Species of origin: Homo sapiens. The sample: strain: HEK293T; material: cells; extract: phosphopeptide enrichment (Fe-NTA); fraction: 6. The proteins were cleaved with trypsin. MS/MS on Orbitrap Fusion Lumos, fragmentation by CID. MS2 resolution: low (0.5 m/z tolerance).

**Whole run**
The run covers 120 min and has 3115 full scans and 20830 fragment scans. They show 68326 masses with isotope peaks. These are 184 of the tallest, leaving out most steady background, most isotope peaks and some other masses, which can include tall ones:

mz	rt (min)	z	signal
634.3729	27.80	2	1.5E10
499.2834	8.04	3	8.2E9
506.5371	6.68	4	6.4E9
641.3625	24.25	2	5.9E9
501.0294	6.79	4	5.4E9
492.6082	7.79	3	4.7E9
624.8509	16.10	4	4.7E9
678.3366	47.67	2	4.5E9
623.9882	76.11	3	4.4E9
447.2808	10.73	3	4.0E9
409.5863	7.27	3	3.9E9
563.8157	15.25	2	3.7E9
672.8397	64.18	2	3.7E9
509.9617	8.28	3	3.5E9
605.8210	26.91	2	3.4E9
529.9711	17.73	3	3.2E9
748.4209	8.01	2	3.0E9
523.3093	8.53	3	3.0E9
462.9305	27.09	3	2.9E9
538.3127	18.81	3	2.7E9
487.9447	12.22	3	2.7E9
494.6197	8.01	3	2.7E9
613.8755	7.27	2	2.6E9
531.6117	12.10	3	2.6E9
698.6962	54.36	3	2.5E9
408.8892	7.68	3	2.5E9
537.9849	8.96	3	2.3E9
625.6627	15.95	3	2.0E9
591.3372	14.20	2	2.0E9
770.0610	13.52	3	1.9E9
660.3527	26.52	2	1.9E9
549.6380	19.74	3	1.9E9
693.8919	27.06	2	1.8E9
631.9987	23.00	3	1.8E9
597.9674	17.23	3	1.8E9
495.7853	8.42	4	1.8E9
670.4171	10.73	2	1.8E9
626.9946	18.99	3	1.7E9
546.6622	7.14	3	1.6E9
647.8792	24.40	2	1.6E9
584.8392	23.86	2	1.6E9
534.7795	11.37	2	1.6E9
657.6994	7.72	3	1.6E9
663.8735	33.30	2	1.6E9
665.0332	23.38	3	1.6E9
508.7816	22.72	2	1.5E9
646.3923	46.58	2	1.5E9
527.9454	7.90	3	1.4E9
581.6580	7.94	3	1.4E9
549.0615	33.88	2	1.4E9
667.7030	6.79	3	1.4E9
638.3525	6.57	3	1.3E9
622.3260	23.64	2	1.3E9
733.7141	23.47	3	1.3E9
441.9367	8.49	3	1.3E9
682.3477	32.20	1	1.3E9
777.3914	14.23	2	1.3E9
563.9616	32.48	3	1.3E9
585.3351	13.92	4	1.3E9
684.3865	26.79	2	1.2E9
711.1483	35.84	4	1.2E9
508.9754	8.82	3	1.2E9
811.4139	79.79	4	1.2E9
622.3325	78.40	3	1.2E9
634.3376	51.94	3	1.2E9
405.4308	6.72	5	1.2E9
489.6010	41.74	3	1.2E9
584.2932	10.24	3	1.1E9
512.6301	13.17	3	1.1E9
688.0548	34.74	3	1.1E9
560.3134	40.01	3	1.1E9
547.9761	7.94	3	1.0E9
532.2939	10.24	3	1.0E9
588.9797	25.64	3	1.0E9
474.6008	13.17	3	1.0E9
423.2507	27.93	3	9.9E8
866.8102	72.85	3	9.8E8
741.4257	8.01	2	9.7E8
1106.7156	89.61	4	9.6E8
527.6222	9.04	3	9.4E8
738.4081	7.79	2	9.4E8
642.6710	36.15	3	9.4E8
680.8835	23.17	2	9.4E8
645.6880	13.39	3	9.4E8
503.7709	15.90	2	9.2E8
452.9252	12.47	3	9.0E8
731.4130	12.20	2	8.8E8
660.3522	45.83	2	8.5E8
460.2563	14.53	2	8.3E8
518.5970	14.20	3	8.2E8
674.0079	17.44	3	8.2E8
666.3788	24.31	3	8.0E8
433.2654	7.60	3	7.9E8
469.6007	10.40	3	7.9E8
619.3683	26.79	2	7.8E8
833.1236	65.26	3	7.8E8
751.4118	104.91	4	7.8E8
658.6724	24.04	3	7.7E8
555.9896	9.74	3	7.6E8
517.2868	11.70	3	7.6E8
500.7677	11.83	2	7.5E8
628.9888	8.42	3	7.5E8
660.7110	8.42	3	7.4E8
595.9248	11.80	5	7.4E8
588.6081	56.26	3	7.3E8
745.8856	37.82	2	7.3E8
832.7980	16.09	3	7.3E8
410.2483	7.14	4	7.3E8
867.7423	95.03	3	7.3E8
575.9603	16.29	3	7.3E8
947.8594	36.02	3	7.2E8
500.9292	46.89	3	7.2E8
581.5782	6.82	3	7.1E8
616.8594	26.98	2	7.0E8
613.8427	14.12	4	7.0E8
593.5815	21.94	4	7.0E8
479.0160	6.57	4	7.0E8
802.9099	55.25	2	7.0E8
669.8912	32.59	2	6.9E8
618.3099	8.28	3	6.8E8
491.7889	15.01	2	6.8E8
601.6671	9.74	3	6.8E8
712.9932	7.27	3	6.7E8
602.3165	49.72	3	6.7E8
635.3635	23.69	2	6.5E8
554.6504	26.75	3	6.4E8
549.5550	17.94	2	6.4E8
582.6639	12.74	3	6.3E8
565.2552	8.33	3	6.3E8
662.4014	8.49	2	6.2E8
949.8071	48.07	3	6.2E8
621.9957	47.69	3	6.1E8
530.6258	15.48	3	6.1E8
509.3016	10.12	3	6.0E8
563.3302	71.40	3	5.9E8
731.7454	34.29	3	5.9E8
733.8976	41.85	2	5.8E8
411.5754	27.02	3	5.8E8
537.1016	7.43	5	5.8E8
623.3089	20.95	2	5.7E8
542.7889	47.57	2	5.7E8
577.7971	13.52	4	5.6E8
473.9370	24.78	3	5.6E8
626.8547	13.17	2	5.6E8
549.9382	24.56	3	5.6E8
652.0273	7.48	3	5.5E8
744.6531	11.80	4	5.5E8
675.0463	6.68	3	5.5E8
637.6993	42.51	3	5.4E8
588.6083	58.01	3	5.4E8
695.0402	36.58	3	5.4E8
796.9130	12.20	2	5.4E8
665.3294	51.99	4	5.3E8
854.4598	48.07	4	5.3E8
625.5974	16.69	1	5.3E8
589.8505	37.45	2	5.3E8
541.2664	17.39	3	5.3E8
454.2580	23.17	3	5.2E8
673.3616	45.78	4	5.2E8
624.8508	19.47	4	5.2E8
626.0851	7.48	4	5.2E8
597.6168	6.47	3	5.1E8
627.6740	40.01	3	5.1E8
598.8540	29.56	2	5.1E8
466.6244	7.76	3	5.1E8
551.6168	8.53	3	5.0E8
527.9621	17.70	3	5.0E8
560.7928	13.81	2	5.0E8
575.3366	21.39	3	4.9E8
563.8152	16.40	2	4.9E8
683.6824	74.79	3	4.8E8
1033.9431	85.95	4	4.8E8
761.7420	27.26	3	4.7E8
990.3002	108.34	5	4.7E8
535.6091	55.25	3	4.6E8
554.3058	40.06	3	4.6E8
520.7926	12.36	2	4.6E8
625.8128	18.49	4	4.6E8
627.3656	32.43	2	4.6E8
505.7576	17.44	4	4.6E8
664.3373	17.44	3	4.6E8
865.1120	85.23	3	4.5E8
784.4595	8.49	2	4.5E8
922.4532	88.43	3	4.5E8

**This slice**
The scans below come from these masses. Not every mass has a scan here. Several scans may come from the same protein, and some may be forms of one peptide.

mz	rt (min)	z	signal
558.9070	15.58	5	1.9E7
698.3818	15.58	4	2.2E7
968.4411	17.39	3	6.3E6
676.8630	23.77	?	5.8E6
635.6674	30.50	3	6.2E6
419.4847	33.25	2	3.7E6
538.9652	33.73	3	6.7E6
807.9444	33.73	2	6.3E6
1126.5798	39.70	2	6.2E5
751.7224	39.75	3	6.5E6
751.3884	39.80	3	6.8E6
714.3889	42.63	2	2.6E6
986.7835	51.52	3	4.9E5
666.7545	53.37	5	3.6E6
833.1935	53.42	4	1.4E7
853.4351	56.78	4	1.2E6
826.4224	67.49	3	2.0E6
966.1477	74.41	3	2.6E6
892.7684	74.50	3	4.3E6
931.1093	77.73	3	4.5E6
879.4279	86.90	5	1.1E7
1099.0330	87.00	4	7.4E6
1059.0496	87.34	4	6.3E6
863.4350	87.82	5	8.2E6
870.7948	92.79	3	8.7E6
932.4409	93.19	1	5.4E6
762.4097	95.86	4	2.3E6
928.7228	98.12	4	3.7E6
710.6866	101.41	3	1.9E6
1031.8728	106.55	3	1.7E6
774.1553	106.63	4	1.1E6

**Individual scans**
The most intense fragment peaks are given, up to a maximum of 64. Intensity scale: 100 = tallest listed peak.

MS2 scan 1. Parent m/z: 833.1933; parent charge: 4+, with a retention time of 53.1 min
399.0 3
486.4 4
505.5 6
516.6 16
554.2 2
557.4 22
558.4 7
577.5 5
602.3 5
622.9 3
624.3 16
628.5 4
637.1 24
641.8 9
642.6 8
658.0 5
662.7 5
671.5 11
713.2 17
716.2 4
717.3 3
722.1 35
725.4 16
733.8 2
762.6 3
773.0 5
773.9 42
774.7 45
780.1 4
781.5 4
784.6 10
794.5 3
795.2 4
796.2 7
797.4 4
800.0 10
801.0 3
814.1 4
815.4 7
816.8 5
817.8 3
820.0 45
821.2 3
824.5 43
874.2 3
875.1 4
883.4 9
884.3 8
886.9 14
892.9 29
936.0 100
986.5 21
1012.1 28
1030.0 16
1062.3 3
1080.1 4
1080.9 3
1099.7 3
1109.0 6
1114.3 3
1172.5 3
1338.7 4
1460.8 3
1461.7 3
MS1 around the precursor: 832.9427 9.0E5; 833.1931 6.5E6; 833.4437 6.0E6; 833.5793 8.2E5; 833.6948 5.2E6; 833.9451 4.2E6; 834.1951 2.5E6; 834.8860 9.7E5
Peak labels: y3 +PEK[+229.1629] (602.3), y7^2 (641.8), y9^2 +PS[+79.9663] (773.9), y12^2 +PLI (936.0), y13^2 +T (986.5), y14^2 +S (1030.0), y15^2 +T (1080.1), b3 +[+229.1629]-NAA (486.4), b4 +A (557.4), b6 +PA (725.4), b8 +AS (883.4), b13^2 (637.1), b15 +ST (1460.8), b14-H2O^2 (671.5), b15-H2O^2 (722.1), b18^2 or y22^3 (892.9), b4 M+1 (558.4), b15 M+1 (1461.7)
Proposed peptides:
- [+229.1629]-NAAAPAASSGSGTSTPLIPS[+79.9663]PK[+229.1629]PEPEK[+229.1629] - confident
Protein: Zinc finger homeobox protein 4 (ZFHX4, Q86UP3)

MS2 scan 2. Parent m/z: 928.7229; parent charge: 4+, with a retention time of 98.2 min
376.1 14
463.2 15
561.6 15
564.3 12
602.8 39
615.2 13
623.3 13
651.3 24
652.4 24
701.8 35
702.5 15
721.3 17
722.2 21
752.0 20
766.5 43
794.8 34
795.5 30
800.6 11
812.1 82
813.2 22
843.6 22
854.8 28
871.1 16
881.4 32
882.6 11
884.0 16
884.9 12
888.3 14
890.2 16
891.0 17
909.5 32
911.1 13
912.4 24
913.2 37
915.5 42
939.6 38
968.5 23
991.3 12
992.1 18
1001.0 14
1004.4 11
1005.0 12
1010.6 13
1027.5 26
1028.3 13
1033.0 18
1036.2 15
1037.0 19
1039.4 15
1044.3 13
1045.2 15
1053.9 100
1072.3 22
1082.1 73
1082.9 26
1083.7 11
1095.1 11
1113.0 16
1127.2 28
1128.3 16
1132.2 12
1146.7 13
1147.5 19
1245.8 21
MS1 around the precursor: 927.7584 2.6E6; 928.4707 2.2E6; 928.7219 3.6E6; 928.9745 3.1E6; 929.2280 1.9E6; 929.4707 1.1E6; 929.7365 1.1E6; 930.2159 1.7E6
Peak labels: y1 +K[+229.1629] (376.1), y2 +S (463.2), y3 +T (564.3), y4 +S (651.3), y5 +A (722.2), y13^2 (812.1), y16^2 +PSA (939.6), b7 (881.4), b8 +S (968.5), b12^2 (701.8), b13^2 +E (766.5), b7 M+1 (882.6)
Proposed peptides:
- [+229.1629]-ATGPVLISTADFEGPM[+15.9949]PSAPPEAES[+79.9663]PLASTSK[+229.1629] as its M+2 isotope - possible
Protein: Biorientation of chromosomes in cell division protein 1-like 1 (BOD1L1, Q8NFC6), if the peptide is right

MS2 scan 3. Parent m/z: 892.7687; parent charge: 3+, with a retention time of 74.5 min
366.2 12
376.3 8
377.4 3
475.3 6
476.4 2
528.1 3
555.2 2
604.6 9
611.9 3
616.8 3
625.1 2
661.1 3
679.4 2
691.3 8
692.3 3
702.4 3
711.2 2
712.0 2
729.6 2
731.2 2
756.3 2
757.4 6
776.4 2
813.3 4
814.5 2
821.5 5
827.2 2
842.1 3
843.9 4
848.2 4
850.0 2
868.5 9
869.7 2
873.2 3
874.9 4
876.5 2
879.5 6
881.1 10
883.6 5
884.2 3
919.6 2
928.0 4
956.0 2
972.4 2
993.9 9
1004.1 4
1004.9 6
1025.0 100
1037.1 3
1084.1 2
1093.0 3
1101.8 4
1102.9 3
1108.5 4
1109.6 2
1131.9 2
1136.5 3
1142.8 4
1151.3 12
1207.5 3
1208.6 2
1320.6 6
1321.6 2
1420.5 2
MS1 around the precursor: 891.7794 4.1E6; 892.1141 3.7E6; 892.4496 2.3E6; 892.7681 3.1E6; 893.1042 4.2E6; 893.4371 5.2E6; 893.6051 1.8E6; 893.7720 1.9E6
Peak labels: y1 +K[+229.1629] (376.3), y2 +V (475.3), y4 +SE (691.3), y6 +GM (879.5), y8 +ND (1108.5), y14^2 (883.6), b5^2 (366.2), b8 +T[+79.9663]PQ (1136.5), b9 +A (1207.5), b10 +L (1320.6), b15^2 (928.0), b16^2 +M (993.9), b17^2 +S (1037.1), b19^2 +EV (1151.3), b6-H3PO4 (813.3), b10-H3PO4^2 (611.9), b9^2 or y3 (604.6), y1 M+1 (377.4), y2 M+1 (476.4), y4 M+1 (692.3), b6-H3PO4 M+1 (814.5), b9 M+1 (1208.6), b10 M+1 (1321.6)
Proposed peptides:
- [+229.1629]-DLGSQT[+79.9663]PQALTFNDGMSEVK[+229.1629] - likely
- [+229.1629]-DLGS[+79.9663]QTPQALTFNDGMSEVK[+229.1629] - unlikely
The site of the modification is ambiguous.
Protein: Zinc finger and BTB domain-containing protein 14 (ZBTB14, O43829)

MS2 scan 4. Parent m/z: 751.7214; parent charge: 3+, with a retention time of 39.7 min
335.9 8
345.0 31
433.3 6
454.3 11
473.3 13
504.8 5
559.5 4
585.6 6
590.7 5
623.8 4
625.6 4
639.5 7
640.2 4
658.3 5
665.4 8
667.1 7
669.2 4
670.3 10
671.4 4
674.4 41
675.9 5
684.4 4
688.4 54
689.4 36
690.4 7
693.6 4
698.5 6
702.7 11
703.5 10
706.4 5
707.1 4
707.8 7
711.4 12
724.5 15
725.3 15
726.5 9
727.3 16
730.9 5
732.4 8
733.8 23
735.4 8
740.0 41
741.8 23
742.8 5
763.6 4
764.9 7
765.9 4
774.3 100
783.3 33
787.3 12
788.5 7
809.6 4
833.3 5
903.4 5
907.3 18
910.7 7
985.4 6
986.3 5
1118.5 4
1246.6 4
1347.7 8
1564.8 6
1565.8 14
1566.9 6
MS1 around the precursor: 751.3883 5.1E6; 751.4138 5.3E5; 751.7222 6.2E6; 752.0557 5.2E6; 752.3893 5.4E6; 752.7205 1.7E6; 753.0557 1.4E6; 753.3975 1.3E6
Peak labels: y2 +GK[+229.1629] (433.3), y5 +PGT (688.4), y5^2 (345.0), y11^2 (675.9), b10^2 (639.5), b13 +STV (1564.8), b13^2 (783.3), y5-H2O (670.3), y14-H3PO4^2 (763.6), b8-H3PO4 (985.4), b12-H2O^2 or y12-H2O^2 (724.5), y6 or b6 (787.3)
Proposed peptides:
- [+229.1629]-NLATSADT[+79.9663]PPSTVPGTGK[+229.1629] as its M+1 isotope - unlikely
- [+229.1629]-N[+0.9840]LATSADT[+79.9663]PPSTVPGTGK[+229.1629] - unlikely
- [+229.1629]-NLATS[+79.9663]ADTPPSTVPGTGK[+229.1629] as its M+1 isotope - unlikely
- [+229.1629]-NLAT[+79.9663]SADTPPSTVPGTGK[+229.1629] as its M+1 isotope - unlikely
Protein: Serine/threonine-protein kinase SMG1 (SMG1, Q96Q15), if the peptide is right

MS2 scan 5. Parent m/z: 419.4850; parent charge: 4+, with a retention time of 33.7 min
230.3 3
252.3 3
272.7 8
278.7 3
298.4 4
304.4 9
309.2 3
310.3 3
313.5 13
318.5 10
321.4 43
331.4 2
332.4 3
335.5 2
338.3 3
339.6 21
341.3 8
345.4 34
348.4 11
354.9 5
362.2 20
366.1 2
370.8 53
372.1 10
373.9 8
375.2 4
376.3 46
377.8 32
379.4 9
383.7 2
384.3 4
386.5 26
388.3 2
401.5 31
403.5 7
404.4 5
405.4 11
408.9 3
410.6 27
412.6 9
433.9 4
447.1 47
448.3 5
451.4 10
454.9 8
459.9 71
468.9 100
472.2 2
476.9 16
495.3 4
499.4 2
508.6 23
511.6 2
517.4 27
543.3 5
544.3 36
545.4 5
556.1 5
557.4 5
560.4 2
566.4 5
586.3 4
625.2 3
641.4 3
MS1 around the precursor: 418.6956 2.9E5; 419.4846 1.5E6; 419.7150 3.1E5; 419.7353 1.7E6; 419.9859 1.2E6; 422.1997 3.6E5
Peak labels: y1 +K[+229.1629] (376.3), y2 +A (447.1), y3 +P (544.3), y4^2 +P (321.4), y5^2 +L (377.8), y7^2 +PT (476.9), b5^2 (410.6), b6-H3PO4^2 (412.6), b7-H3PO4^2 (468.9), b8-H3PO4^2 (517.4), y3 M+1 (545.4)
Proposed peptides:
- [+229.1629]-TPQS[+79.9663]PTLPPAK[+229.1629] - probable
Protein: Coxsackievirus and adenovirus receptor (CXADR, P78310)

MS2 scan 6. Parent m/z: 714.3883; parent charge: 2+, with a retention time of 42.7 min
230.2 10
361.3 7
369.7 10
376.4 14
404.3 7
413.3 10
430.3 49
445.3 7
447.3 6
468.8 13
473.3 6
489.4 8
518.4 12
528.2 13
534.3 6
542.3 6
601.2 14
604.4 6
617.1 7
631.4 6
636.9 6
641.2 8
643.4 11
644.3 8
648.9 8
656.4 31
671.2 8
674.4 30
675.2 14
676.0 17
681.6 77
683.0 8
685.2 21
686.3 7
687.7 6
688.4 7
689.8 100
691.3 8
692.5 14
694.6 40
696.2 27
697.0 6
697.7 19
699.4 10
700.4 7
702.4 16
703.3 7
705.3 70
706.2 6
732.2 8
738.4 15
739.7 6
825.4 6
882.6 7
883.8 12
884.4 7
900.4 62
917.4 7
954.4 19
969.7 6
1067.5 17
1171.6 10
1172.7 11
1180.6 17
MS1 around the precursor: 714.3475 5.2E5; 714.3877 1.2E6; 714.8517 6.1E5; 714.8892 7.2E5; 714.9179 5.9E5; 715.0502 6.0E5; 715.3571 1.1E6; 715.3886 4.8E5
Peak labels: y1 +K[+229.1629] (376.4), y2 +A (447.3), y3 +A (518.4), y4 +I (631.4), y7 +PAT (900.4), y8 +S[+79.9663] (1067.5), y8^2 (534.3), b1 +[+229.1629]-M (361.3), b2 +S[+79.9663] (528.2), b4 +PA (696.2), y8-H3PO4 (969.7), b2-H3PO4 (430.3), b5-H3PO4 (699.4), b8-H3PO4 (954.4), prec-H2O^2 (705.3)
Proposed peptides:
- [+229.1629]-MS[+79.9663]PATIAAK[+229.1629] - confident
Protein: Protein MTSS 2 (MTSS2, Q765P7)

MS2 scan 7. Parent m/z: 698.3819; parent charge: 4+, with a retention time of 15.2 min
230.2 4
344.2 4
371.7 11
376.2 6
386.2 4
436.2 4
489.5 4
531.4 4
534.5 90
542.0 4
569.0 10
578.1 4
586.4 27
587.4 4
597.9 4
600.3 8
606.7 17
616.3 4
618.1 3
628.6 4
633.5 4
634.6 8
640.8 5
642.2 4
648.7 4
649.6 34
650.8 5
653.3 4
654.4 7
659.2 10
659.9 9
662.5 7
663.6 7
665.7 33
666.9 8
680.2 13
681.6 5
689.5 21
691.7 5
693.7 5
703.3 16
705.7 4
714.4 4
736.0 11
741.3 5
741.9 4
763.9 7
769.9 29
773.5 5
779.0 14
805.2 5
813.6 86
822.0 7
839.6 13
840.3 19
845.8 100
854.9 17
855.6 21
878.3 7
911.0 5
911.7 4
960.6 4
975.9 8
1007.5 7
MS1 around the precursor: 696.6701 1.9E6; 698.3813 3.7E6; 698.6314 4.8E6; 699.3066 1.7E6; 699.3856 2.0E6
Peak labels: y1 +K[+229.1629] (376.2), y2 +L (489.5), y3 +P (586.4), y4^2 +R (371.7), y7^2 +PVE (534.5), y12^2 (854.9), b1 +[+229.1629]-R (386.2), b6^2 (606.7), b8^2 +ES (714.4), b9^2 +E (779.0), b12^2 +S[+79.9663]PV (960.6), b14^3 +ER (736.0), y8-H3PO4^2 (569.0), y9-H3PO4^2 (633.5), b10-H3PO4^2 (813.6), b12-H3PO4^2 (911.7), b13-H3PO4^2 (975.9), b14-H3PO4^3 (703.3), b9-H2O^2 or y16-H3PO4^3 (769.9), y3 M+1 (587.4)
Proposed peptides:
- [+229.1629]-RPNK[+229.1629]QEESES[+79.9663]PVERPLK[+229.1629] - probable
Protein: SRSF protein kinase 1 (SRPK1, Q96SB4)

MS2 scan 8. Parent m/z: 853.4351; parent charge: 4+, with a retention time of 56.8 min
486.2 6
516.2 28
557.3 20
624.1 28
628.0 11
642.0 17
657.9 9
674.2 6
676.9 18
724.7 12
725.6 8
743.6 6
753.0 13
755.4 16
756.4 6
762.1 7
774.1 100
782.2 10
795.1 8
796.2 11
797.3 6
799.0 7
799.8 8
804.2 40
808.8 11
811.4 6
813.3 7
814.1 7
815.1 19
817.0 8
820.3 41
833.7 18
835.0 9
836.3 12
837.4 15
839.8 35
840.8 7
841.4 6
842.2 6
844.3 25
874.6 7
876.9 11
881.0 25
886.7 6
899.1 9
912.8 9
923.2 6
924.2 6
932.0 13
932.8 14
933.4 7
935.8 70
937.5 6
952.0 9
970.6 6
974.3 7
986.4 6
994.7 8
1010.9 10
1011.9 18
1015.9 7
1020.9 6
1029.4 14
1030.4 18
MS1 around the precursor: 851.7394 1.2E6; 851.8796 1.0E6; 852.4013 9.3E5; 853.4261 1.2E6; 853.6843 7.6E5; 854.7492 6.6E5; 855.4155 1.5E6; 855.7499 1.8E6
Peak labels: y9^2 (774.1), y12^2 +PLI (935.8), y13^3 +T (657.9), y14^2 +S (1029.4), b3 +[+229.1629]-NAA (486.2), b4 +A (557.3), b9 (970.6), b13^2 (676.9), y20-H3PO4^3 (839.8), b13-H3PO4^2 (628.0), b19-H3PO4^2 (932.0)
Proposed peptides:
- [+229.1629]-NAAAPAASSGS[+79.9663]GTSTPLIPS[+79.9663]PK[+229.1629]PEPEK[+229.1629] as its M+1 isotope - unlikely
- [+229.1629]-NAAAPAAS[+79.9663]SGSGTSTPLIPS[+79.9663]PK[+229.1629]PEPEK[+229.1629] as its M+1 isotope - unlikely
- [+229.1629]-NAAAPAASS[+79.9663]GSGTSTPLIPS[+79.9663]PK[+229.1629]PEPEK[+229.1629] as its M+1 isotope - unlikely
- [+229.1629]-NAAAPAASSGSGT[+79.9663]STPLIPS[+79.9663]PK[+229.1629]PEPEK[+229.1629] as its M+1 isotope - unlikely
The site of the modification is ambiguous.
Protein: Zinc finger homeobox protein 4 (ZFHX4, Q86UP3), if the peptide is right

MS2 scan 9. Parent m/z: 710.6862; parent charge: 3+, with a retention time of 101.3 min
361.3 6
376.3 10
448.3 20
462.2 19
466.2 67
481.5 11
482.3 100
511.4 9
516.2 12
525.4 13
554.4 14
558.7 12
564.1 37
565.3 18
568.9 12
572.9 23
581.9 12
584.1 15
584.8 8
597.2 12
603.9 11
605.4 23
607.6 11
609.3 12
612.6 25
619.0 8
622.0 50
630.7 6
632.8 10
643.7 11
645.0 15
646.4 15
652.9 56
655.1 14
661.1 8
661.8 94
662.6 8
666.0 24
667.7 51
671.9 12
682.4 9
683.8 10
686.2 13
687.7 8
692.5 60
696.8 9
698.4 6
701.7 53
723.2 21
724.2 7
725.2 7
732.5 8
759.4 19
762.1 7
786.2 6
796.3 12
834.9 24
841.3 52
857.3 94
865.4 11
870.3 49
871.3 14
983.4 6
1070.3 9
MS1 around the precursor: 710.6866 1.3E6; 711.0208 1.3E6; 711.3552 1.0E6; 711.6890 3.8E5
Peak labels: y3 +ADR (361.3), y4 +T (462.2), y5 +F (609.3), y6 +N (723.2), y7 +F (870.3), y8 +I (983.4), y9 +S (1070.3), y10^2 +P (584.1), y11^2 +S[+79.9663] (667.7), y12^2 +E (732.5), b4 (554.4), b10^2 (630.7), b13^2 +FNF (834.9), b9-H3PO4^2 (525.4), b9-H2O^2 (565.3), b10-H3PO4^2 (581.9), b10-H2O^2 (622.0), b13-H3PO4^2 (786.2), b6 or y14-H3PO4^2 (796.3), y6 M+1 (724.2), y7 M+1 (871.3)
Proposed peptides:
- [+229.1629]-GPGLLES[+79.9663]PSIFNFTADR - probable
Protein: La-related protein 4B (LARP4B, Q92615)

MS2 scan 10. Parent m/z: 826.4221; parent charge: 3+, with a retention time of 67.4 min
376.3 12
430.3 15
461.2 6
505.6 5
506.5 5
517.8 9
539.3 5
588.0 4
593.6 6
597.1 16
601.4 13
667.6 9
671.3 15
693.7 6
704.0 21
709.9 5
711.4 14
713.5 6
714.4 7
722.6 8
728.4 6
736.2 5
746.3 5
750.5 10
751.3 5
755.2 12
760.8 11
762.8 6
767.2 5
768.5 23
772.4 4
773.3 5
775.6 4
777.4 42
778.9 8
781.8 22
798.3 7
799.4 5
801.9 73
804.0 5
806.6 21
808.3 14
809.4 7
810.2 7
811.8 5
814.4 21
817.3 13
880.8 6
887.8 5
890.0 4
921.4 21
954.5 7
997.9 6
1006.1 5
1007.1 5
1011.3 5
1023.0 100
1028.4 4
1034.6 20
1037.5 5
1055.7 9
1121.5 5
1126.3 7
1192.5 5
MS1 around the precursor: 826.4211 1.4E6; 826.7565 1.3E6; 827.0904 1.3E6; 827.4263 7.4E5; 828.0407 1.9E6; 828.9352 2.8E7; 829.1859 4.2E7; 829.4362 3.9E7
Peak labels: y1 +K[+229.1629] (376.3), y3 +PQ (601.4), y4 +S[+79.9663] (768.5), y6 +GE (954.5), y12^2 (778.9), b2 +[+229.1629]-SL (430.3), b5 +PPS (711.4), b6 +P (808.3), b7 +L (921.4), b8 +I (1034.6), y4-H2O (750.5), y8-H3PO4 (1028.4), b11-H2O^2 (667.6), b14-H2O^2 (781.8), b16-H3PO4^2 (890.0), b6 M+1 (809.4)
Proposed peptides:
- [+229.1629]-SLPPSPLISTEDGGES[+79.9663]PQK[+229.1629] - confident
Protein: Zinc finger homeobox protein 4 (ZFHX4, Q86UP3)

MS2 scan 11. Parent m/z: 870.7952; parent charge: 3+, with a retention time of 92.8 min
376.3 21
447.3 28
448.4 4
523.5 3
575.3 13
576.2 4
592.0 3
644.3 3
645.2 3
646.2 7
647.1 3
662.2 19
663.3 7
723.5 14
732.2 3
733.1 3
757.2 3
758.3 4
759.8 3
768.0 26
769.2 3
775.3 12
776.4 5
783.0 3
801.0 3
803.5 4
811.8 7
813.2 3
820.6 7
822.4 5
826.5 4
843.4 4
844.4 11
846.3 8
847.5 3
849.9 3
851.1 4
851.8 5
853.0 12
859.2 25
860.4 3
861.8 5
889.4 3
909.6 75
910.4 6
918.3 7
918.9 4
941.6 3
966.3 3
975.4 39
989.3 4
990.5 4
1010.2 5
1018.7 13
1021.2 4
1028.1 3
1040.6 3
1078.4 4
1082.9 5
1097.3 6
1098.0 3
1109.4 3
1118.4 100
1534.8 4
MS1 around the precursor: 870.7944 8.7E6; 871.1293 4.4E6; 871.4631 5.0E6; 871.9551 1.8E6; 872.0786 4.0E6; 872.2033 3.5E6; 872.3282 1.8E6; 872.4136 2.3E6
Peak labels: y1 +K[+229.1629] (376.3), y2 +A (447.3), y3 +Q (575.3), y4 +S (662.2), y5 +L (775.3), b7 (1078.4), b12 (1534.8), b12^2 (768.0), b16^2 (975.4), b17^2 +S (1018.7), b19^2 +QA (1118.4), y4-H2O (644.3), y18-H3PO4^2 (1021.2), b11-H2O^2 (723.5), b14-H3PO4^2 (813.2), b14-H2O^2 (853.0), b15-H2O^2 (909.6), y2 M+1 (448.4), y3 M+1 (576.2), y4 M+1 (663.3), y5 M+1 (776.4)
Proposed peptides:
- [+229.1629]-LENS[+79.9663]PVENVTAASTLLSQAK[+229.1629] - probable
Protein: N-acetyltransferase ESCO1 (ESCO1, Q5FWF5)

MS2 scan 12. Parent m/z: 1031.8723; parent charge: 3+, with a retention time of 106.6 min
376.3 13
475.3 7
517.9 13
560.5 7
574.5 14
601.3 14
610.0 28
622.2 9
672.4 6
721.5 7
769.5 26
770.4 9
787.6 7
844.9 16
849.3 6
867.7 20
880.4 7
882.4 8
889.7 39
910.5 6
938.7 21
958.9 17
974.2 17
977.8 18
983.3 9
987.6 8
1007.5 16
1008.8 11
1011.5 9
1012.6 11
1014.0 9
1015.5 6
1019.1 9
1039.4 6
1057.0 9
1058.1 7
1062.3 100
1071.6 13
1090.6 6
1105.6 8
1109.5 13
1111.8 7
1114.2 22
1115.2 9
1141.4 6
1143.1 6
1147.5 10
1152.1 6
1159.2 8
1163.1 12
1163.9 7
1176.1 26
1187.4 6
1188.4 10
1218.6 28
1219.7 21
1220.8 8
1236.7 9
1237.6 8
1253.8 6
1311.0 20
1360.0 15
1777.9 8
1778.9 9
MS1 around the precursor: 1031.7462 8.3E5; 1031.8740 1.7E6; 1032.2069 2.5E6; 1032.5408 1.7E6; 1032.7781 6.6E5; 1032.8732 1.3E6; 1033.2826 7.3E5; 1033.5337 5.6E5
Peak labels: y1 +K[+229.1629] (376.3), y2 +V (475.3), y3 +F (622.2), y4 +F (769.5), y5 +I (882.4), y6 +E (1011.5), y13^2 (938.7), y14^2 +A (974.2), y18^2 (1187.4), b4 (721.5), b5 +Q (849.3), b6 +Q (977.8), b7^2 +G (517.9), b8 +L (1147.5), b8^2 (574.5), b9 +A (1218.6), b9^2 (610.0), b12^2 +PEE (787.6), b13^2 +D (844.9), b15^2 +NL (958.9), b18^2 +S[+79.9663]EI (1163.1), b19^2 +F (1236.7), b21^2 +FV (1360.0), y13-H3PO4 (1777.9), b21-H3PO4^2 (1311.0), y13-H3PO4^2 or y12^2 (889.7), b18-H3PO4^2 or y17-H2O^2 (1114.2), y4 M+1 (770.4), b9 M+1 (1219.7)
Proposed peptides:
- [+229.1629]-LQLHQQGLAPEEDNLS[+79.9663]EIFFVK[+229.1629] - confident
Protein: Zinc finger homeobox protein 4 (ZFHX4, Q86UP3)

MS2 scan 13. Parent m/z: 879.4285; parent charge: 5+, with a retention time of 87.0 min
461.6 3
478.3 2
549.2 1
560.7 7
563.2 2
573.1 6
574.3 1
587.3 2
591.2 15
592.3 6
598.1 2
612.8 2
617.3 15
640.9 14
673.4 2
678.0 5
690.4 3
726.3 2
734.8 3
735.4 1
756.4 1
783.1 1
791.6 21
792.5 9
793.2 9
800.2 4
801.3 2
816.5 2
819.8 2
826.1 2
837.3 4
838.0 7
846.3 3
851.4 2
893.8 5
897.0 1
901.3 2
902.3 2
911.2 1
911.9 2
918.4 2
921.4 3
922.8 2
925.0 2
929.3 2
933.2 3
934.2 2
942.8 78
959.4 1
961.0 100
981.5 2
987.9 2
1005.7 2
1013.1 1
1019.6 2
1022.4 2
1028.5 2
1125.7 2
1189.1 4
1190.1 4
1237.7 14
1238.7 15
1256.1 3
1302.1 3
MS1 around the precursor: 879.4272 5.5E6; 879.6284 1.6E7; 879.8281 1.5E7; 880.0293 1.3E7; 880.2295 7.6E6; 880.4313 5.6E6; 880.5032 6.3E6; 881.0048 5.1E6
Peak labels: y8 (846.3), y12^2 (678.0), y17^2 (942.8), y23^2 (1237.7), b1 +[+229.1629]-K[+229.1629] (587.3), b15^2 (961.0), b5-H3PO4^2 (461.6)
Proposed peptides:
- [+229.1629]-K[+229.1629]PPGT[+79.9663]PPPSALPLGAPPPDALPPGPT[+79.9663]PEDS[+79.9663]PSLETGSR - possible
- [+229.1629]-K[+229.1629]PPGTPPPS[+79.9663]ALPLGAPPPDALPPGPT[+79.9663]PEDS[+79.9663]PSLETGSR - unlikely
- [+229.1629]-K[+229.1629]PPGT[+79.9663]PPPSALPLGAPPPDALPPGPTPEDS[+79.9663]PS[+79.9663]LETGSR - unlikely
The site of the modification is ambiguous.
Protein: Golgi reassembly-stacking protein 1 (GORASP1, Q9BQQ3), if the peptide is right

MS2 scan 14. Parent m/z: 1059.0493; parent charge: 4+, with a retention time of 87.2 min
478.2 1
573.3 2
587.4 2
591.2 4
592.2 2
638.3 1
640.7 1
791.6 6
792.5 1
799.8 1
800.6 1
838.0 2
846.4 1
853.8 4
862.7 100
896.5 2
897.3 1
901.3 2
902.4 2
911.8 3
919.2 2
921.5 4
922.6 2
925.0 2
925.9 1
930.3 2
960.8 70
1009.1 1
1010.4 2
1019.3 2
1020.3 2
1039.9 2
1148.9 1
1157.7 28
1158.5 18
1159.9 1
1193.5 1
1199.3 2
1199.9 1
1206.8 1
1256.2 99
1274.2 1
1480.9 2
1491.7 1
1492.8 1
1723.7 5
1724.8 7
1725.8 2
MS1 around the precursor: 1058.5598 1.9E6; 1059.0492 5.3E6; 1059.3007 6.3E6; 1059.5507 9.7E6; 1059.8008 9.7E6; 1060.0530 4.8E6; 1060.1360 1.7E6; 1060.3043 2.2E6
Peak labels: y17 (1723.7), y17^2 (862.7), y23^2 (1157.7), b15^2 (960.8), b5-H3PO4 (921.5), b15-H3PO4^2 (911.8), b5-H3PO4 M+1 (922.6)
Proposed peptides:
- [+229.1629]-K[+229.1629]PPGT[+79.9663]PPPSALPLGAPPPDALPPGPTPEDSPSLETGSR - likely
- [+229.1629]-K[+229.1629]PPGTPPPS[+79.9663]ALPLGAPPPDALPPGPTPEDSPSLETGSR - unlikely
The site of the modification is ambiguous.
Protein: Golgi reassembly-stacking protein 1 (GORASP1, Q9BQQ3)

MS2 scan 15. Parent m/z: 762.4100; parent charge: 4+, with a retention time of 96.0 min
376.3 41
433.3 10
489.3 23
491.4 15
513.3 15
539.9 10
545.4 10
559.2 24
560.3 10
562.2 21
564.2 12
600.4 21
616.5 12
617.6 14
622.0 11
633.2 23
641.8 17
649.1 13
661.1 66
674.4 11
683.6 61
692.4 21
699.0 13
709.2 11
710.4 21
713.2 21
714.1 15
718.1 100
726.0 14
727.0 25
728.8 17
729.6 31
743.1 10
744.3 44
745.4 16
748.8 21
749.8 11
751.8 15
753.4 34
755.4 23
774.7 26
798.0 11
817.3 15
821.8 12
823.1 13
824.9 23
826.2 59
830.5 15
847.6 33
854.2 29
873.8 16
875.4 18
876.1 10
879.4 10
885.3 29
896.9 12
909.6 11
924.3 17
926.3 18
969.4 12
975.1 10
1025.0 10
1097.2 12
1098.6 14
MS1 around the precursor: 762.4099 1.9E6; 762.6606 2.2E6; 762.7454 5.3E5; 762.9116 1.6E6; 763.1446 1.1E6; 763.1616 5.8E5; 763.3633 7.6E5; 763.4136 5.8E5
Peak labels: y1 +K[+229.1629] (376.3), y2 +H (513.3), y12^2 (873.8), y13^2 +T (924.3), y14^2 +T (975.1), y16^2 +DE (1097.2), b3 +[+229.1629]-SEL (559.2), b5 +PV (755.4), b7 +VD (969.4), b8 +E (1098.6), y10-H3PO4^2 (718.1), b3 M+1 (560.3)
Proposed peptides:
- [+229.1629]-SELPVVDETTTLLNERNS[+79.9663]LLHK[+229.1629] - possible
- [+229.1629]-SELPVVDETTT[+79.9663]LLNERNSLLHK[+229.1629] - unlikely
- [+229.1629]-SELPVVDETT[+79.9663]TLLNERNSLLHK[+229.1629] - unlikely
The site of the modification is ambiguous.
Protein: Metal transporter CNNM4 (CNNM4, Q6P4Q7)

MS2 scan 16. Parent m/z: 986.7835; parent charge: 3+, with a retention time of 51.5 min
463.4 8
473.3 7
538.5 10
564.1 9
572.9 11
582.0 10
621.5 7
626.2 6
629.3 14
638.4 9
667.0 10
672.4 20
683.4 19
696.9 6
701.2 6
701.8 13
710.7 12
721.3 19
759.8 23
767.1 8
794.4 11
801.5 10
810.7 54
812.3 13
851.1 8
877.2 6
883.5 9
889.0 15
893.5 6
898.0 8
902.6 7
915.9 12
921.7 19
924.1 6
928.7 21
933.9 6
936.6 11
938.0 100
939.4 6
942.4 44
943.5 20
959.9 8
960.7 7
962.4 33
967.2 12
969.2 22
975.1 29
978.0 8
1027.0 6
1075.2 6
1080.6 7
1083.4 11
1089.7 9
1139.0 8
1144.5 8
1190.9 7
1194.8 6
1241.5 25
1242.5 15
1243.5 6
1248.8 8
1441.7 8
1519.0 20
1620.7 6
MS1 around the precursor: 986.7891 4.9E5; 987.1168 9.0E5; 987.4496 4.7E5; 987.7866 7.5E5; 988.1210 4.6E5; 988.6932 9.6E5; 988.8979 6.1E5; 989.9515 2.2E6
Peak labels: y2 +SK[+229.1629] (463.4), y3 +Y (626.2), y4 +G (683.4), y5 +E (812.3), y9 (1241.5), y9^2 (621.5), y15^2 (942.4), b8^2 (538.5), b9^2 +S (582.0), b10^2 +L (638.4), b11^2 +G (667.0), b12^2 +S (710.7), b21^2 (1248.8), y11-H3PO4 (1441.7), y11-H3PO4^2 (721.3), y15-H3PO4^2 (893.5), b14-H3PO4^2 (810.7), b16-H3PO4^2 (902.6), b17-H3PO4^2 (959.9), b19-H3PO4^2 (1089.7), y8^2 or b9-H2O^2 (572.9), y9 M+1 (1242.5)
Proposed peptides:
- [+229.1629]-SYIGSNHSSLGSMS[+79.9663]PSNMEGYSK[+229.1629] - probable
- [+229.1629]-SYIGSNHSSLGS[+79.9663]MSPSNMEGYSK[+229.1629] - unlikely
The site of the modification is ambiguous.
Protein: Coxsackievirus and adenovirus receptor (CXADR, P78310)

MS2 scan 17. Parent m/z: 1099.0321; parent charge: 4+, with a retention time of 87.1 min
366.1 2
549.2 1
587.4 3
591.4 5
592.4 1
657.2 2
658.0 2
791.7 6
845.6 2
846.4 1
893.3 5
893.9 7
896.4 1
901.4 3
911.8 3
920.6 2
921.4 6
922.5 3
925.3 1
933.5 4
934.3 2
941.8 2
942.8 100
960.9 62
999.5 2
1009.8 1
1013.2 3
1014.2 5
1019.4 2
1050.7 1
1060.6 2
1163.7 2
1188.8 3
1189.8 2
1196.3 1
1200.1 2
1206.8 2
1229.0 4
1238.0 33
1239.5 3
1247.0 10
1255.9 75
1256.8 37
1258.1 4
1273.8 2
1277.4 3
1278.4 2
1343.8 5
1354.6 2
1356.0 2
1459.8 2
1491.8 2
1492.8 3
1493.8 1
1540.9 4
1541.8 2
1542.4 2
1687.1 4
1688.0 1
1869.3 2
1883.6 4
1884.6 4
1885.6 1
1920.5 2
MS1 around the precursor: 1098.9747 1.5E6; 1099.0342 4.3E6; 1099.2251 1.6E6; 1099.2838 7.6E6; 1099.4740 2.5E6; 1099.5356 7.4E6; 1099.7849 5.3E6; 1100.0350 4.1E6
Peak labels: y9 (1013.2), y12 +PED (1354.6), y17 (1883.6), y17^2 (942.8), y23^2 (1238.0), b1 +[+229.1629]-K[+229.1629] (587.4), b5 (1019.4), b15^2 (960.9), b21^2 (1255.9), y11-H2O (1239.5), y17-H3PO4^2 (893.3), b5-H3PO4 (921.4), b15-H3PO4^2 (911.8), b23-H2O^2 (1343.8), b21-H2O^2 or b21-NH3^2 (1247.0), b5-H3PO4 M+1 (922.5), y17 M+1 (1884.6)
Proposed peptides:
- [+229.1629]-K[+229.1629]PPGT[+79.9663]PPPSALPLGAPPPDALPPGPT[+79.9663]PEDS[+79.9663]PSLETGSR - possible
- [+229.1629]-K[+229.1629]PPGTPPPS[+79.9663]ALPLGAPPPDALPPGPT[+79.9663]PEDS[+79.9663]PSLETGSR - unlikely
The site of the modification is ambiguous.
Protein: Golgi reassembly-stacking protein 1 (GORASP1, Q9BQQ3), if the peptide is right

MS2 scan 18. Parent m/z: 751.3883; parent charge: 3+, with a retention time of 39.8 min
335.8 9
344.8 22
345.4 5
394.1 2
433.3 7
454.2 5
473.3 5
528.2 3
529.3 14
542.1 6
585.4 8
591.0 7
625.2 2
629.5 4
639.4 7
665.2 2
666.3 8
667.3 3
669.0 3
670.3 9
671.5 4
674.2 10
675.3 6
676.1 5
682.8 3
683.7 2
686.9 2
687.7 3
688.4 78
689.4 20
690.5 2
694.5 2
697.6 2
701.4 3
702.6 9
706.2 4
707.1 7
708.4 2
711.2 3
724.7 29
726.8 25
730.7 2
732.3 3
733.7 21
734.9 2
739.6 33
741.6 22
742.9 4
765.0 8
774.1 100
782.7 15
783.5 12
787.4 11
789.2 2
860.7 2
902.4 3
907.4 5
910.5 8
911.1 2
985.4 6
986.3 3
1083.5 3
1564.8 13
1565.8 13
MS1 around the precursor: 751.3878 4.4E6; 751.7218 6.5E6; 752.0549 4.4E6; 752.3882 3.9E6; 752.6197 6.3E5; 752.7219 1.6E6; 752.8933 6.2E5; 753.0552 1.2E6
Peak labels: y2 +GK[+229.1629] (433.3), y5 +PGT (688.4), y5^2 (344.8), y10^2 (585.4), b3 +[+229.1629]-NLA (528.2), b4 +T (629.5), b7 +SAD (902.4), b8 +T[+79.9663] (1083.5), b10^2 +PP (639.4), b11^2 +S (682.8), b13 +TV (1564.8), b16^2 +PGT (910.5), y5-H2O (670.3), b8-H3PO4 (985.4), b13-H2O^2 (774.1), b11-H2O^2 or b11-NH3^2 (674.2), b14-H3PO4^2 or b13^2 (782.7), y6 or b6 (787.4), y5 M+1 (689.4), b8-H3PO4 M+1 (986.3), b13 M+1 (1565.8)
Proposed peptides:
- [+229.1629]-NLATSADT[+79.9663]PPSTVPGTGK[+229.1629] - probable
- [+229.1629]-NLATS[+79.9663]ADTPPSTVPGTGK[+229.1629] - unlikely
The site of the modification is ambiguous.
Protein: Serine/threonine-protein kinase SMG1 (SMG1, Q96Q15)

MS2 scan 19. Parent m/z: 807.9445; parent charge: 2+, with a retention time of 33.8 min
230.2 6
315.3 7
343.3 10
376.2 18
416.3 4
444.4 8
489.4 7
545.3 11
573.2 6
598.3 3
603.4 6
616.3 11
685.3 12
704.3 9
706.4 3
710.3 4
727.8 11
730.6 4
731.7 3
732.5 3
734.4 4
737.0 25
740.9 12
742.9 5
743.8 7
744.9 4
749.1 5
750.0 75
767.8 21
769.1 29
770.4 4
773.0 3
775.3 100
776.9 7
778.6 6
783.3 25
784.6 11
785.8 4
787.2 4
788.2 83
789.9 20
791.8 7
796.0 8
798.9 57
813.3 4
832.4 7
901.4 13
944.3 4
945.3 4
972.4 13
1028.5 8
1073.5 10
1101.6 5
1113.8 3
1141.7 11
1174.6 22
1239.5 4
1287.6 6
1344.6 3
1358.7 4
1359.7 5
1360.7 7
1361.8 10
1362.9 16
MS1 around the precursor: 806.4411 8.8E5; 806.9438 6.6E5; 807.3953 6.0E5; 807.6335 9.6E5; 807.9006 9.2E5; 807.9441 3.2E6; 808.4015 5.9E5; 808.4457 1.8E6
Peak labels: y1 +K[+229.1629] (376.2), y2 +I (489.4), y3 +N (603.4), y4 +T (704.3), y5 +Q (832.4), b1 +[+229.1629]-L (343.3), b2 +T (444.4), b3 +T (545.3), b4 +A (616.3), b5 +S[+79.9663] (783.3), b9 (1239.5), y6-H3PO4 (901.4), y7-H3PO4 (972.4), y8-H3PO4 (1073.5), y9-H3PO4 (1174.6), b4-H2O (598.3), b5-H3PO4 (685.3), b6-H3PO4 (813.3), b8-H3PO4 (1028.5), b9-H3PO4 (1141.7), a1 (315.3), a2 (416.3), prec-H2O^2 (798.9)
Proposed peptides:
- [+229.1629]-LTTAS[+79.9663]QTNIK[+229.1629] - confident
Protein: U3 small nucleolar RNA-associated protein NOL7 (NOL7, Q9UMY1)

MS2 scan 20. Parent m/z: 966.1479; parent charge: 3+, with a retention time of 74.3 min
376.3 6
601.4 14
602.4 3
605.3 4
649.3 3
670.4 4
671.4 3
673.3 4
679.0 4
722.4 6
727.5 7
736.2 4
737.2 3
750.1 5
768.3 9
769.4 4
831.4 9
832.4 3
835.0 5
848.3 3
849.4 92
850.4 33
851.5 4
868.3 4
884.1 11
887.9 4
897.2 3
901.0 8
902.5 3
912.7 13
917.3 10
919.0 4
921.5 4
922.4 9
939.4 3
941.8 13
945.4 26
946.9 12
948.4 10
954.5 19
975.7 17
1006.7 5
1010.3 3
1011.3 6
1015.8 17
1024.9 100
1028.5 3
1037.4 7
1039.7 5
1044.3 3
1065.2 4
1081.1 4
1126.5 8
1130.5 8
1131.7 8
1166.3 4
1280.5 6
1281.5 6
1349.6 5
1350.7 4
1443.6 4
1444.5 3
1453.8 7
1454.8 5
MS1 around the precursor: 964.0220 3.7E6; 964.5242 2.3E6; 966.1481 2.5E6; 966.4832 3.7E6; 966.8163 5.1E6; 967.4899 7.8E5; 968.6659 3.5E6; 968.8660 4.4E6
Relative to scan 10, the neutral mass is about 419.18 Da heavier. The peaks in common include that scan's y1, y3, y4 and y6. Shifted by that mass: scan 10's b2 to 849.4 (b6 here), b5 to 1130.5 (b9 here), b8 to 1453.8 (b12 here).
Peak labels: y1 +K[+229.1629] (376.3), y3 +PQ (601.4), y4 +S[+79.9663] (768.3), y6 +GE (954.5), y8 +DG (1126.5), y11 +STE (1443.6), y11^2 (722.4), y14^2 +PLI (884.1), y17^2 +PPS (1024.9), y18^2 +L (1081.1), b4 (649.3), b5 +S (736.2), b6 +L (849.4), b9 +PPS (1130.5), b12 +PLI (1453.8), b12^2 (727.5), b19^2 (1065.2), y4-H3PO4 (670.4), y8-H3PO4 (1028.5), y11-H3PO4^2 (673.3), y14-H3PO4^2 (835.0), b6-H2O (831.4), y17-H3PO4^2 or y16^2 (975.7), y3 M+1 (602.4), y4 M+1 (769.4), b6 M+1 (850.4), y11 M+1 (1444.5), b12 M+1 (1454.8)
Proposed peptides:
- [+229.1629]-QAGYSLPPSPLISTEDGGES[+79.9663]PQK[+229.1629] - confident
Protein: Zinc finger homeobox protein 4 (ZFHX4, Q86UP3)

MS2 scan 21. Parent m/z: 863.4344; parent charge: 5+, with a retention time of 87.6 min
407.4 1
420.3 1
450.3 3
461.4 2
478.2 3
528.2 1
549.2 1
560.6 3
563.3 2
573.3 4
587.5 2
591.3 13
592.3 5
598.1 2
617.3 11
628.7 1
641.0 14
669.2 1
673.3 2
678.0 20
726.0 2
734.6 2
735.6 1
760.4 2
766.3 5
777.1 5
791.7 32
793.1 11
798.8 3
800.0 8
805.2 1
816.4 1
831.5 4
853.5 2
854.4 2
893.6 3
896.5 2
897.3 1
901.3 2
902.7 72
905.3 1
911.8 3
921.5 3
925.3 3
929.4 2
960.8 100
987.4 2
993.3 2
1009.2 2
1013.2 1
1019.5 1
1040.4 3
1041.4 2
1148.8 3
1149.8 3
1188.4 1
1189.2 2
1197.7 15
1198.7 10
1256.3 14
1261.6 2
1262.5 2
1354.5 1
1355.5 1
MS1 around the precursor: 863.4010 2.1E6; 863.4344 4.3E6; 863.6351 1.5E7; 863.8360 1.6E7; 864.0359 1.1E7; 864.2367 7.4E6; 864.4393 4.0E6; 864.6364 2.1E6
Peak labels: y12^2 (678.0), y14^2 +PT (777.1), y17^2 +PPG (902.7), y23^2 (1197.7), b11^2 (791.7), b14^2 +PLG (925.3), b15^2 +A (960.8), y17-H3PO4^2 (853.5), b5-H3PO4 (921.5), b15-H3PO4^2 (911.8)
Proposed peptides:
- [+229.1629]-K[+229.1629]PPGT[+79.9663]PPPSALPLGAPPPDALPPGPTPEDS[+79.9663]PSLETGSR - possible
- [+229.1629]-K[+229.1629]PPGT[+79.9663]PPPSALPLGAPPPDALPPGPTPEDSPS[+79.9663]LETGSR - unlikely
- [+229.1629]-K[+229.1629]PPGTPPPS[+79.9663]ALPLGAPPPDALPPGPTPEDS[+79.9663]PSLETGSR - unlikely
The site of the modification is ambiguous.
Protein: Golgi reassembly-stacking protein 1 (GORASP1, Q9BQQ3)

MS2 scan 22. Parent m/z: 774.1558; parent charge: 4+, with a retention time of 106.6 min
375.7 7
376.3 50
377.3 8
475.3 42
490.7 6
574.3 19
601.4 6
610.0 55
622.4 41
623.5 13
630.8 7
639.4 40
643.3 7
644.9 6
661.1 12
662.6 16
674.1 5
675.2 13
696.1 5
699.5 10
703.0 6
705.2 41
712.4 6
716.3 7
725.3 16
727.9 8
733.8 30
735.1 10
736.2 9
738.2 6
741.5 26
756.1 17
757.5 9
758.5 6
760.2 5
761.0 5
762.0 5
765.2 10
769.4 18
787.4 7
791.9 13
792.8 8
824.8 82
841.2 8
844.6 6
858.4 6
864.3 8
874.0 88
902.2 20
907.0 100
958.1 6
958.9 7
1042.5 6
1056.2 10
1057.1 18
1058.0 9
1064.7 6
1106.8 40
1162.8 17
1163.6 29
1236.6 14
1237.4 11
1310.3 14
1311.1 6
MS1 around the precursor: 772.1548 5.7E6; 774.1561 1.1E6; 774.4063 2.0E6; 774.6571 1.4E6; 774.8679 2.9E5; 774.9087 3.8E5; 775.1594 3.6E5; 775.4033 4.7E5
The same neutral mass as scan 12, at another charge and at about the same time. The peaks in common include scan 12's b9^2, b12^2, b18^2, b19^2, y1, y2, y3 and y4.
Peak labels: y1 +K[+229.1629] (376.3), y2 +V (475.3), y3 +F (622.4), y4 +F (769.4), b8^2 (574.3), b9^2 +A (610.0), b12^2 +PEE (787.4), b14^2 +DN (902.2), b17^2 +LS[+79.9663]E (1106.8), b18^2 +I (1163.6), b19^2 +F (1236.6), b20^2 +F (1310.3), y12-H3PO4^2 (841.2), b21-H3PO4^2 (1311.1), y1 M+1 (377.3), y3 M+1 (623.5)
Proposed peptides:
- [+229.1629]-LQLHQQGLAPEEDNLS[+79.9663]EIFFVK[+229.1629] - confident
Protein: Zinc finger homeobox protein 4 (ZFHX4, Q86UP3)

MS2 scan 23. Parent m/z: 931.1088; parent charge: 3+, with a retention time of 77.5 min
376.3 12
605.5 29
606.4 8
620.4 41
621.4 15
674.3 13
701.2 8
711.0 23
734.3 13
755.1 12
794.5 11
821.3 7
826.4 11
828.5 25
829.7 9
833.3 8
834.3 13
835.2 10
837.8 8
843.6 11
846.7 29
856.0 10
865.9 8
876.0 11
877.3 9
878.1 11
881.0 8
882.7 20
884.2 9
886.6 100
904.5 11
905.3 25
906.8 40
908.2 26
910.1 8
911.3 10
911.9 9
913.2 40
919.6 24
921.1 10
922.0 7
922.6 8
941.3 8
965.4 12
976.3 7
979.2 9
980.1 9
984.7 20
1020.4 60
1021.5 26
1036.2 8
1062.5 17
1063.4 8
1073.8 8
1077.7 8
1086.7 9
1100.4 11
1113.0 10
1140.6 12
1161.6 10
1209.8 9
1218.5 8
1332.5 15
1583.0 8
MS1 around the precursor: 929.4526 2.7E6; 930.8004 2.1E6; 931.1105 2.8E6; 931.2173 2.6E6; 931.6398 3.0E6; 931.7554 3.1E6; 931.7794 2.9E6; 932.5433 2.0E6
Peak labels: y1 +K[+229.1629] (376.3), y3 +PF (620.4), y4 +N (734.3), y5 +S (821.3), y7 +GS (965.4), y9^2 +PF (605.5), y11^2 +PN (711.0), y12^2 +S[+79.9663] (794.5), y14^2 +PS (886.6), y16^2 +AD (979.2), y17^2 +I (1036.2), b6 (834.3), b7 +A (905.3), b8 +D (1020.4), b19^2 (1086.7), y3 M+1 (621.4), b8 M+1 (1021.5)
Proposed peptides:
- [+229.1629]-SETSSIADPSS[+79.9663]PNPFGSSNPFK[+229.1629] - probable
- [+229.1629]-SETSSIADPS[+79.9663]SPNPFGSSNPFK[+229.1629] - unlikely
The site of the modification is ambiguous.
Protein: Zinc finger homeobox protein 4 (ZFHX4, Q86UP3)

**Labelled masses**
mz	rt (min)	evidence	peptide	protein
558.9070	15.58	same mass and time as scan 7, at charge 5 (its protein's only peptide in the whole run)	[+229.1629]-RPNK[+229.1629]QEESES[+79.9663]PVERPLK[+229.1629]	SRPK1 (rests on one peptide)
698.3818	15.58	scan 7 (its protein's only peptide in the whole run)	[+229.1629]-RPNK[+229.1629]QEESES[+79.9663]PVERPLK[+229.1629]	SRPK1 (rests on one peptide)
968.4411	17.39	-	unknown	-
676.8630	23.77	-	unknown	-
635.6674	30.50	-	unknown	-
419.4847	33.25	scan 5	[+229.1629]-TPQS[+79.9663]PTLPPAK[+229.1629]	CXADR
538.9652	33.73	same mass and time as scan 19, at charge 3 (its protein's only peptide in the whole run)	[+229.1629]-LTTAS[+79.9663]QTNIK[+229.1629]	NOL7 (rests on one peptide)
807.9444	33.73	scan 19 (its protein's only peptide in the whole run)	[+229.1629]-LTTAS[+79.9663]QTNIK[+229.1629]	NOL7 (rests on one peptide)
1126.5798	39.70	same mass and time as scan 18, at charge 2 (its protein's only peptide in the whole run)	[+229.1629]-NLATSADT[+79.9663]PPSTVPGTGK[+229.1629] (site uncertain)	SMG1 (rests on one peptide)
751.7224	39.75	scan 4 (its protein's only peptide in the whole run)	[+229.1629]-NLATSADT[+79.9663]PPSTVPGTGK[+229.1629] as its M+1 isotope (only a guess)	SMG1, if the peptide is right (rests on one peptide)
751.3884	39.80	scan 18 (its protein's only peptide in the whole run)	[+229.1629]-NLATSADT[+79.9663]PPSTVPGTGK[+229.1629] (site uncertain)	SMG1 (rests on one peptide)
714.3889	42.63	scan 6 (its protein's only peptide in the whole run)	[+229.1629]-MS[+79.9663]PATIAAK[+229.1629]	MTSS2 (rests on one peptide)
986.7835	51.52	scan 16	[+229.1629]-SYIGSNHSSLGSMS[+79.9663]PSNMEGYSK[+229.1629] (site uncertain)	CXADR
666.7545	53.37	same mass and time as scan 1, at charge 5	[+229.1629]-NAAAPAASSGSGTSTPLIPS[+79.9663]PK[+229.1629]PEPEK[+229.1629]	ZFHX4
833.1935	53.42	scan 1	[+229.1629]-NAAAPAASSGSGTSTPLIPS[+79.9663]PK[+229.1629]PEPEK[+229.1629]	ZFHX4
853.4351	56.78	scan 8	[+229.1629]-NAAAPAASSGS[+79.9663]GTSTPLIPS[+79.9663]PK[+229.1629]PEPEK[+229.1629] as its M+1 isotope (only a guess)	ZFHX4, if the peptide is right
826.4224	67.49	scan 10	[+229.1629]-SLPPSPLISTEDGGES[+79.9663]PQK[+229.1629]	ZFHX4
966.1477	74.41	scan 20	[+229.1629]-QAGYSLPPSPLISTEDGGES[+79.9663]PQK[+229.1629]	ZFHX4
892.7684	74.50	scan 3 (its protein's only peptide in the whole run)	[+229.1629]-DLGSQT[+79.9663]PQALTFNDGMSEVK[+229.1629] (site uncertain)	ZBTB14 (rests on one peptide)
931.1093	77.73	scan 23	[+229.1629]-SETSSIADPSS[+79.9663]PNPFGSSNPFK[+229.1629] (site uncertain)	ZFHX4
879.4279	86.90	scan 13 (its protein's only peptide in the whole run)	[+229.1629]-K[+229.1629]PPGT[+79.9663]PPPSALPLGAPPPDALPPGPT[+79.9663]PEDS[+79.9663]PSLETGSR (uncertain)	GORASP1, if the peptide is right (rests on one peptide)
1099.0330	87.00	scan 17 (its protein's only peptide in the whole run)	[+229.1629]-K[+229.1629]PPGT[+79.9663]PPPSALPLGAPPPDALPPGPT[+79.9663]PEDS[+79.9663]PSLETGSR (uncertain)	GORASP1, if the peptide is right (rests on one peptide)
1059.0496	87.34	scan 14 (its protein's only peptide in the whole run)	[+229.1629]-K[+229.1629]PPGT[+79.9663]PPPSALPLGAPPPDALPPGPTPEDSPSLETGSR (site uncertain)	GORASP1 (rests on one peptide)
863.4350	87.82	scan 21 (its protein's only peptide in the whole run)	[+229.1629]-K[+229.1629]PPGT[+79.9663]PPPSALPLGAPPPDALPPGPTPEDS[+79.9663]PSLETGSR (site uncertain)	GORASP1 (rests on one peptide)
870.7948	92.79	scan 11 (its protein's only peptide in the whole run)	[+229.1629]-LENS[+79.9663]PVENVTAASTLLSQAK[+229.1629]	ESCO1 (rests on one peptide)
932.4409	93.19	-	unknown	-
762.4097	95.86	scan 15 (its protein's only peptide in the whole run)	[+229.1629]-SELPVVDETTTLLNERNS[+79.9663]LLHK[+229.1629] (site uncertain)	CNNM4 (rests on one peptide)
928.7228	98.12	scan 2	[+229.1629]-ATGPVLISTADFEGPM[+15.9949]PSAPPEAES[+79.9663]PLASTSK[+229.1629] as its M+2 isotope (uncertain)	BOD1L1, if the peptide is right
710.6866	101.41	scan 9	[+229.1629]-GPGLLES[+79.9663]PSIFNFTADR	LARP4B
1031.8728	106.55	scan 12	[+229.1629]-LQLHQQGLAPEEDNLS[+79.9663]EIFFVK[+229.1629]	ZFHX4
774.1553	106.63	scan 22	[+229.1629]-LQLHQQGLAPEEDNLS[+79.9663]EIFFVK[+229.1629]	ZFHX4

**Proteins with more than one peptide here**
- Scans 1, 10, 12, 20, 22 and 23: 5 peptides of Zinc finger homeobox protein 4 (ZFHX4, Q86UP3). These scans cover residues 1054-1075, 2330-2356, 2659-2681 and 2854-2875 of its 3567 residues. Scan 8 may belong here too.
- Scans 5 and 16: 2 peptides of Coxsackievirus and adenovirus receptor (CXADR, P78310). These scans cover residues 293-315 and 329-339 of its 365 residues.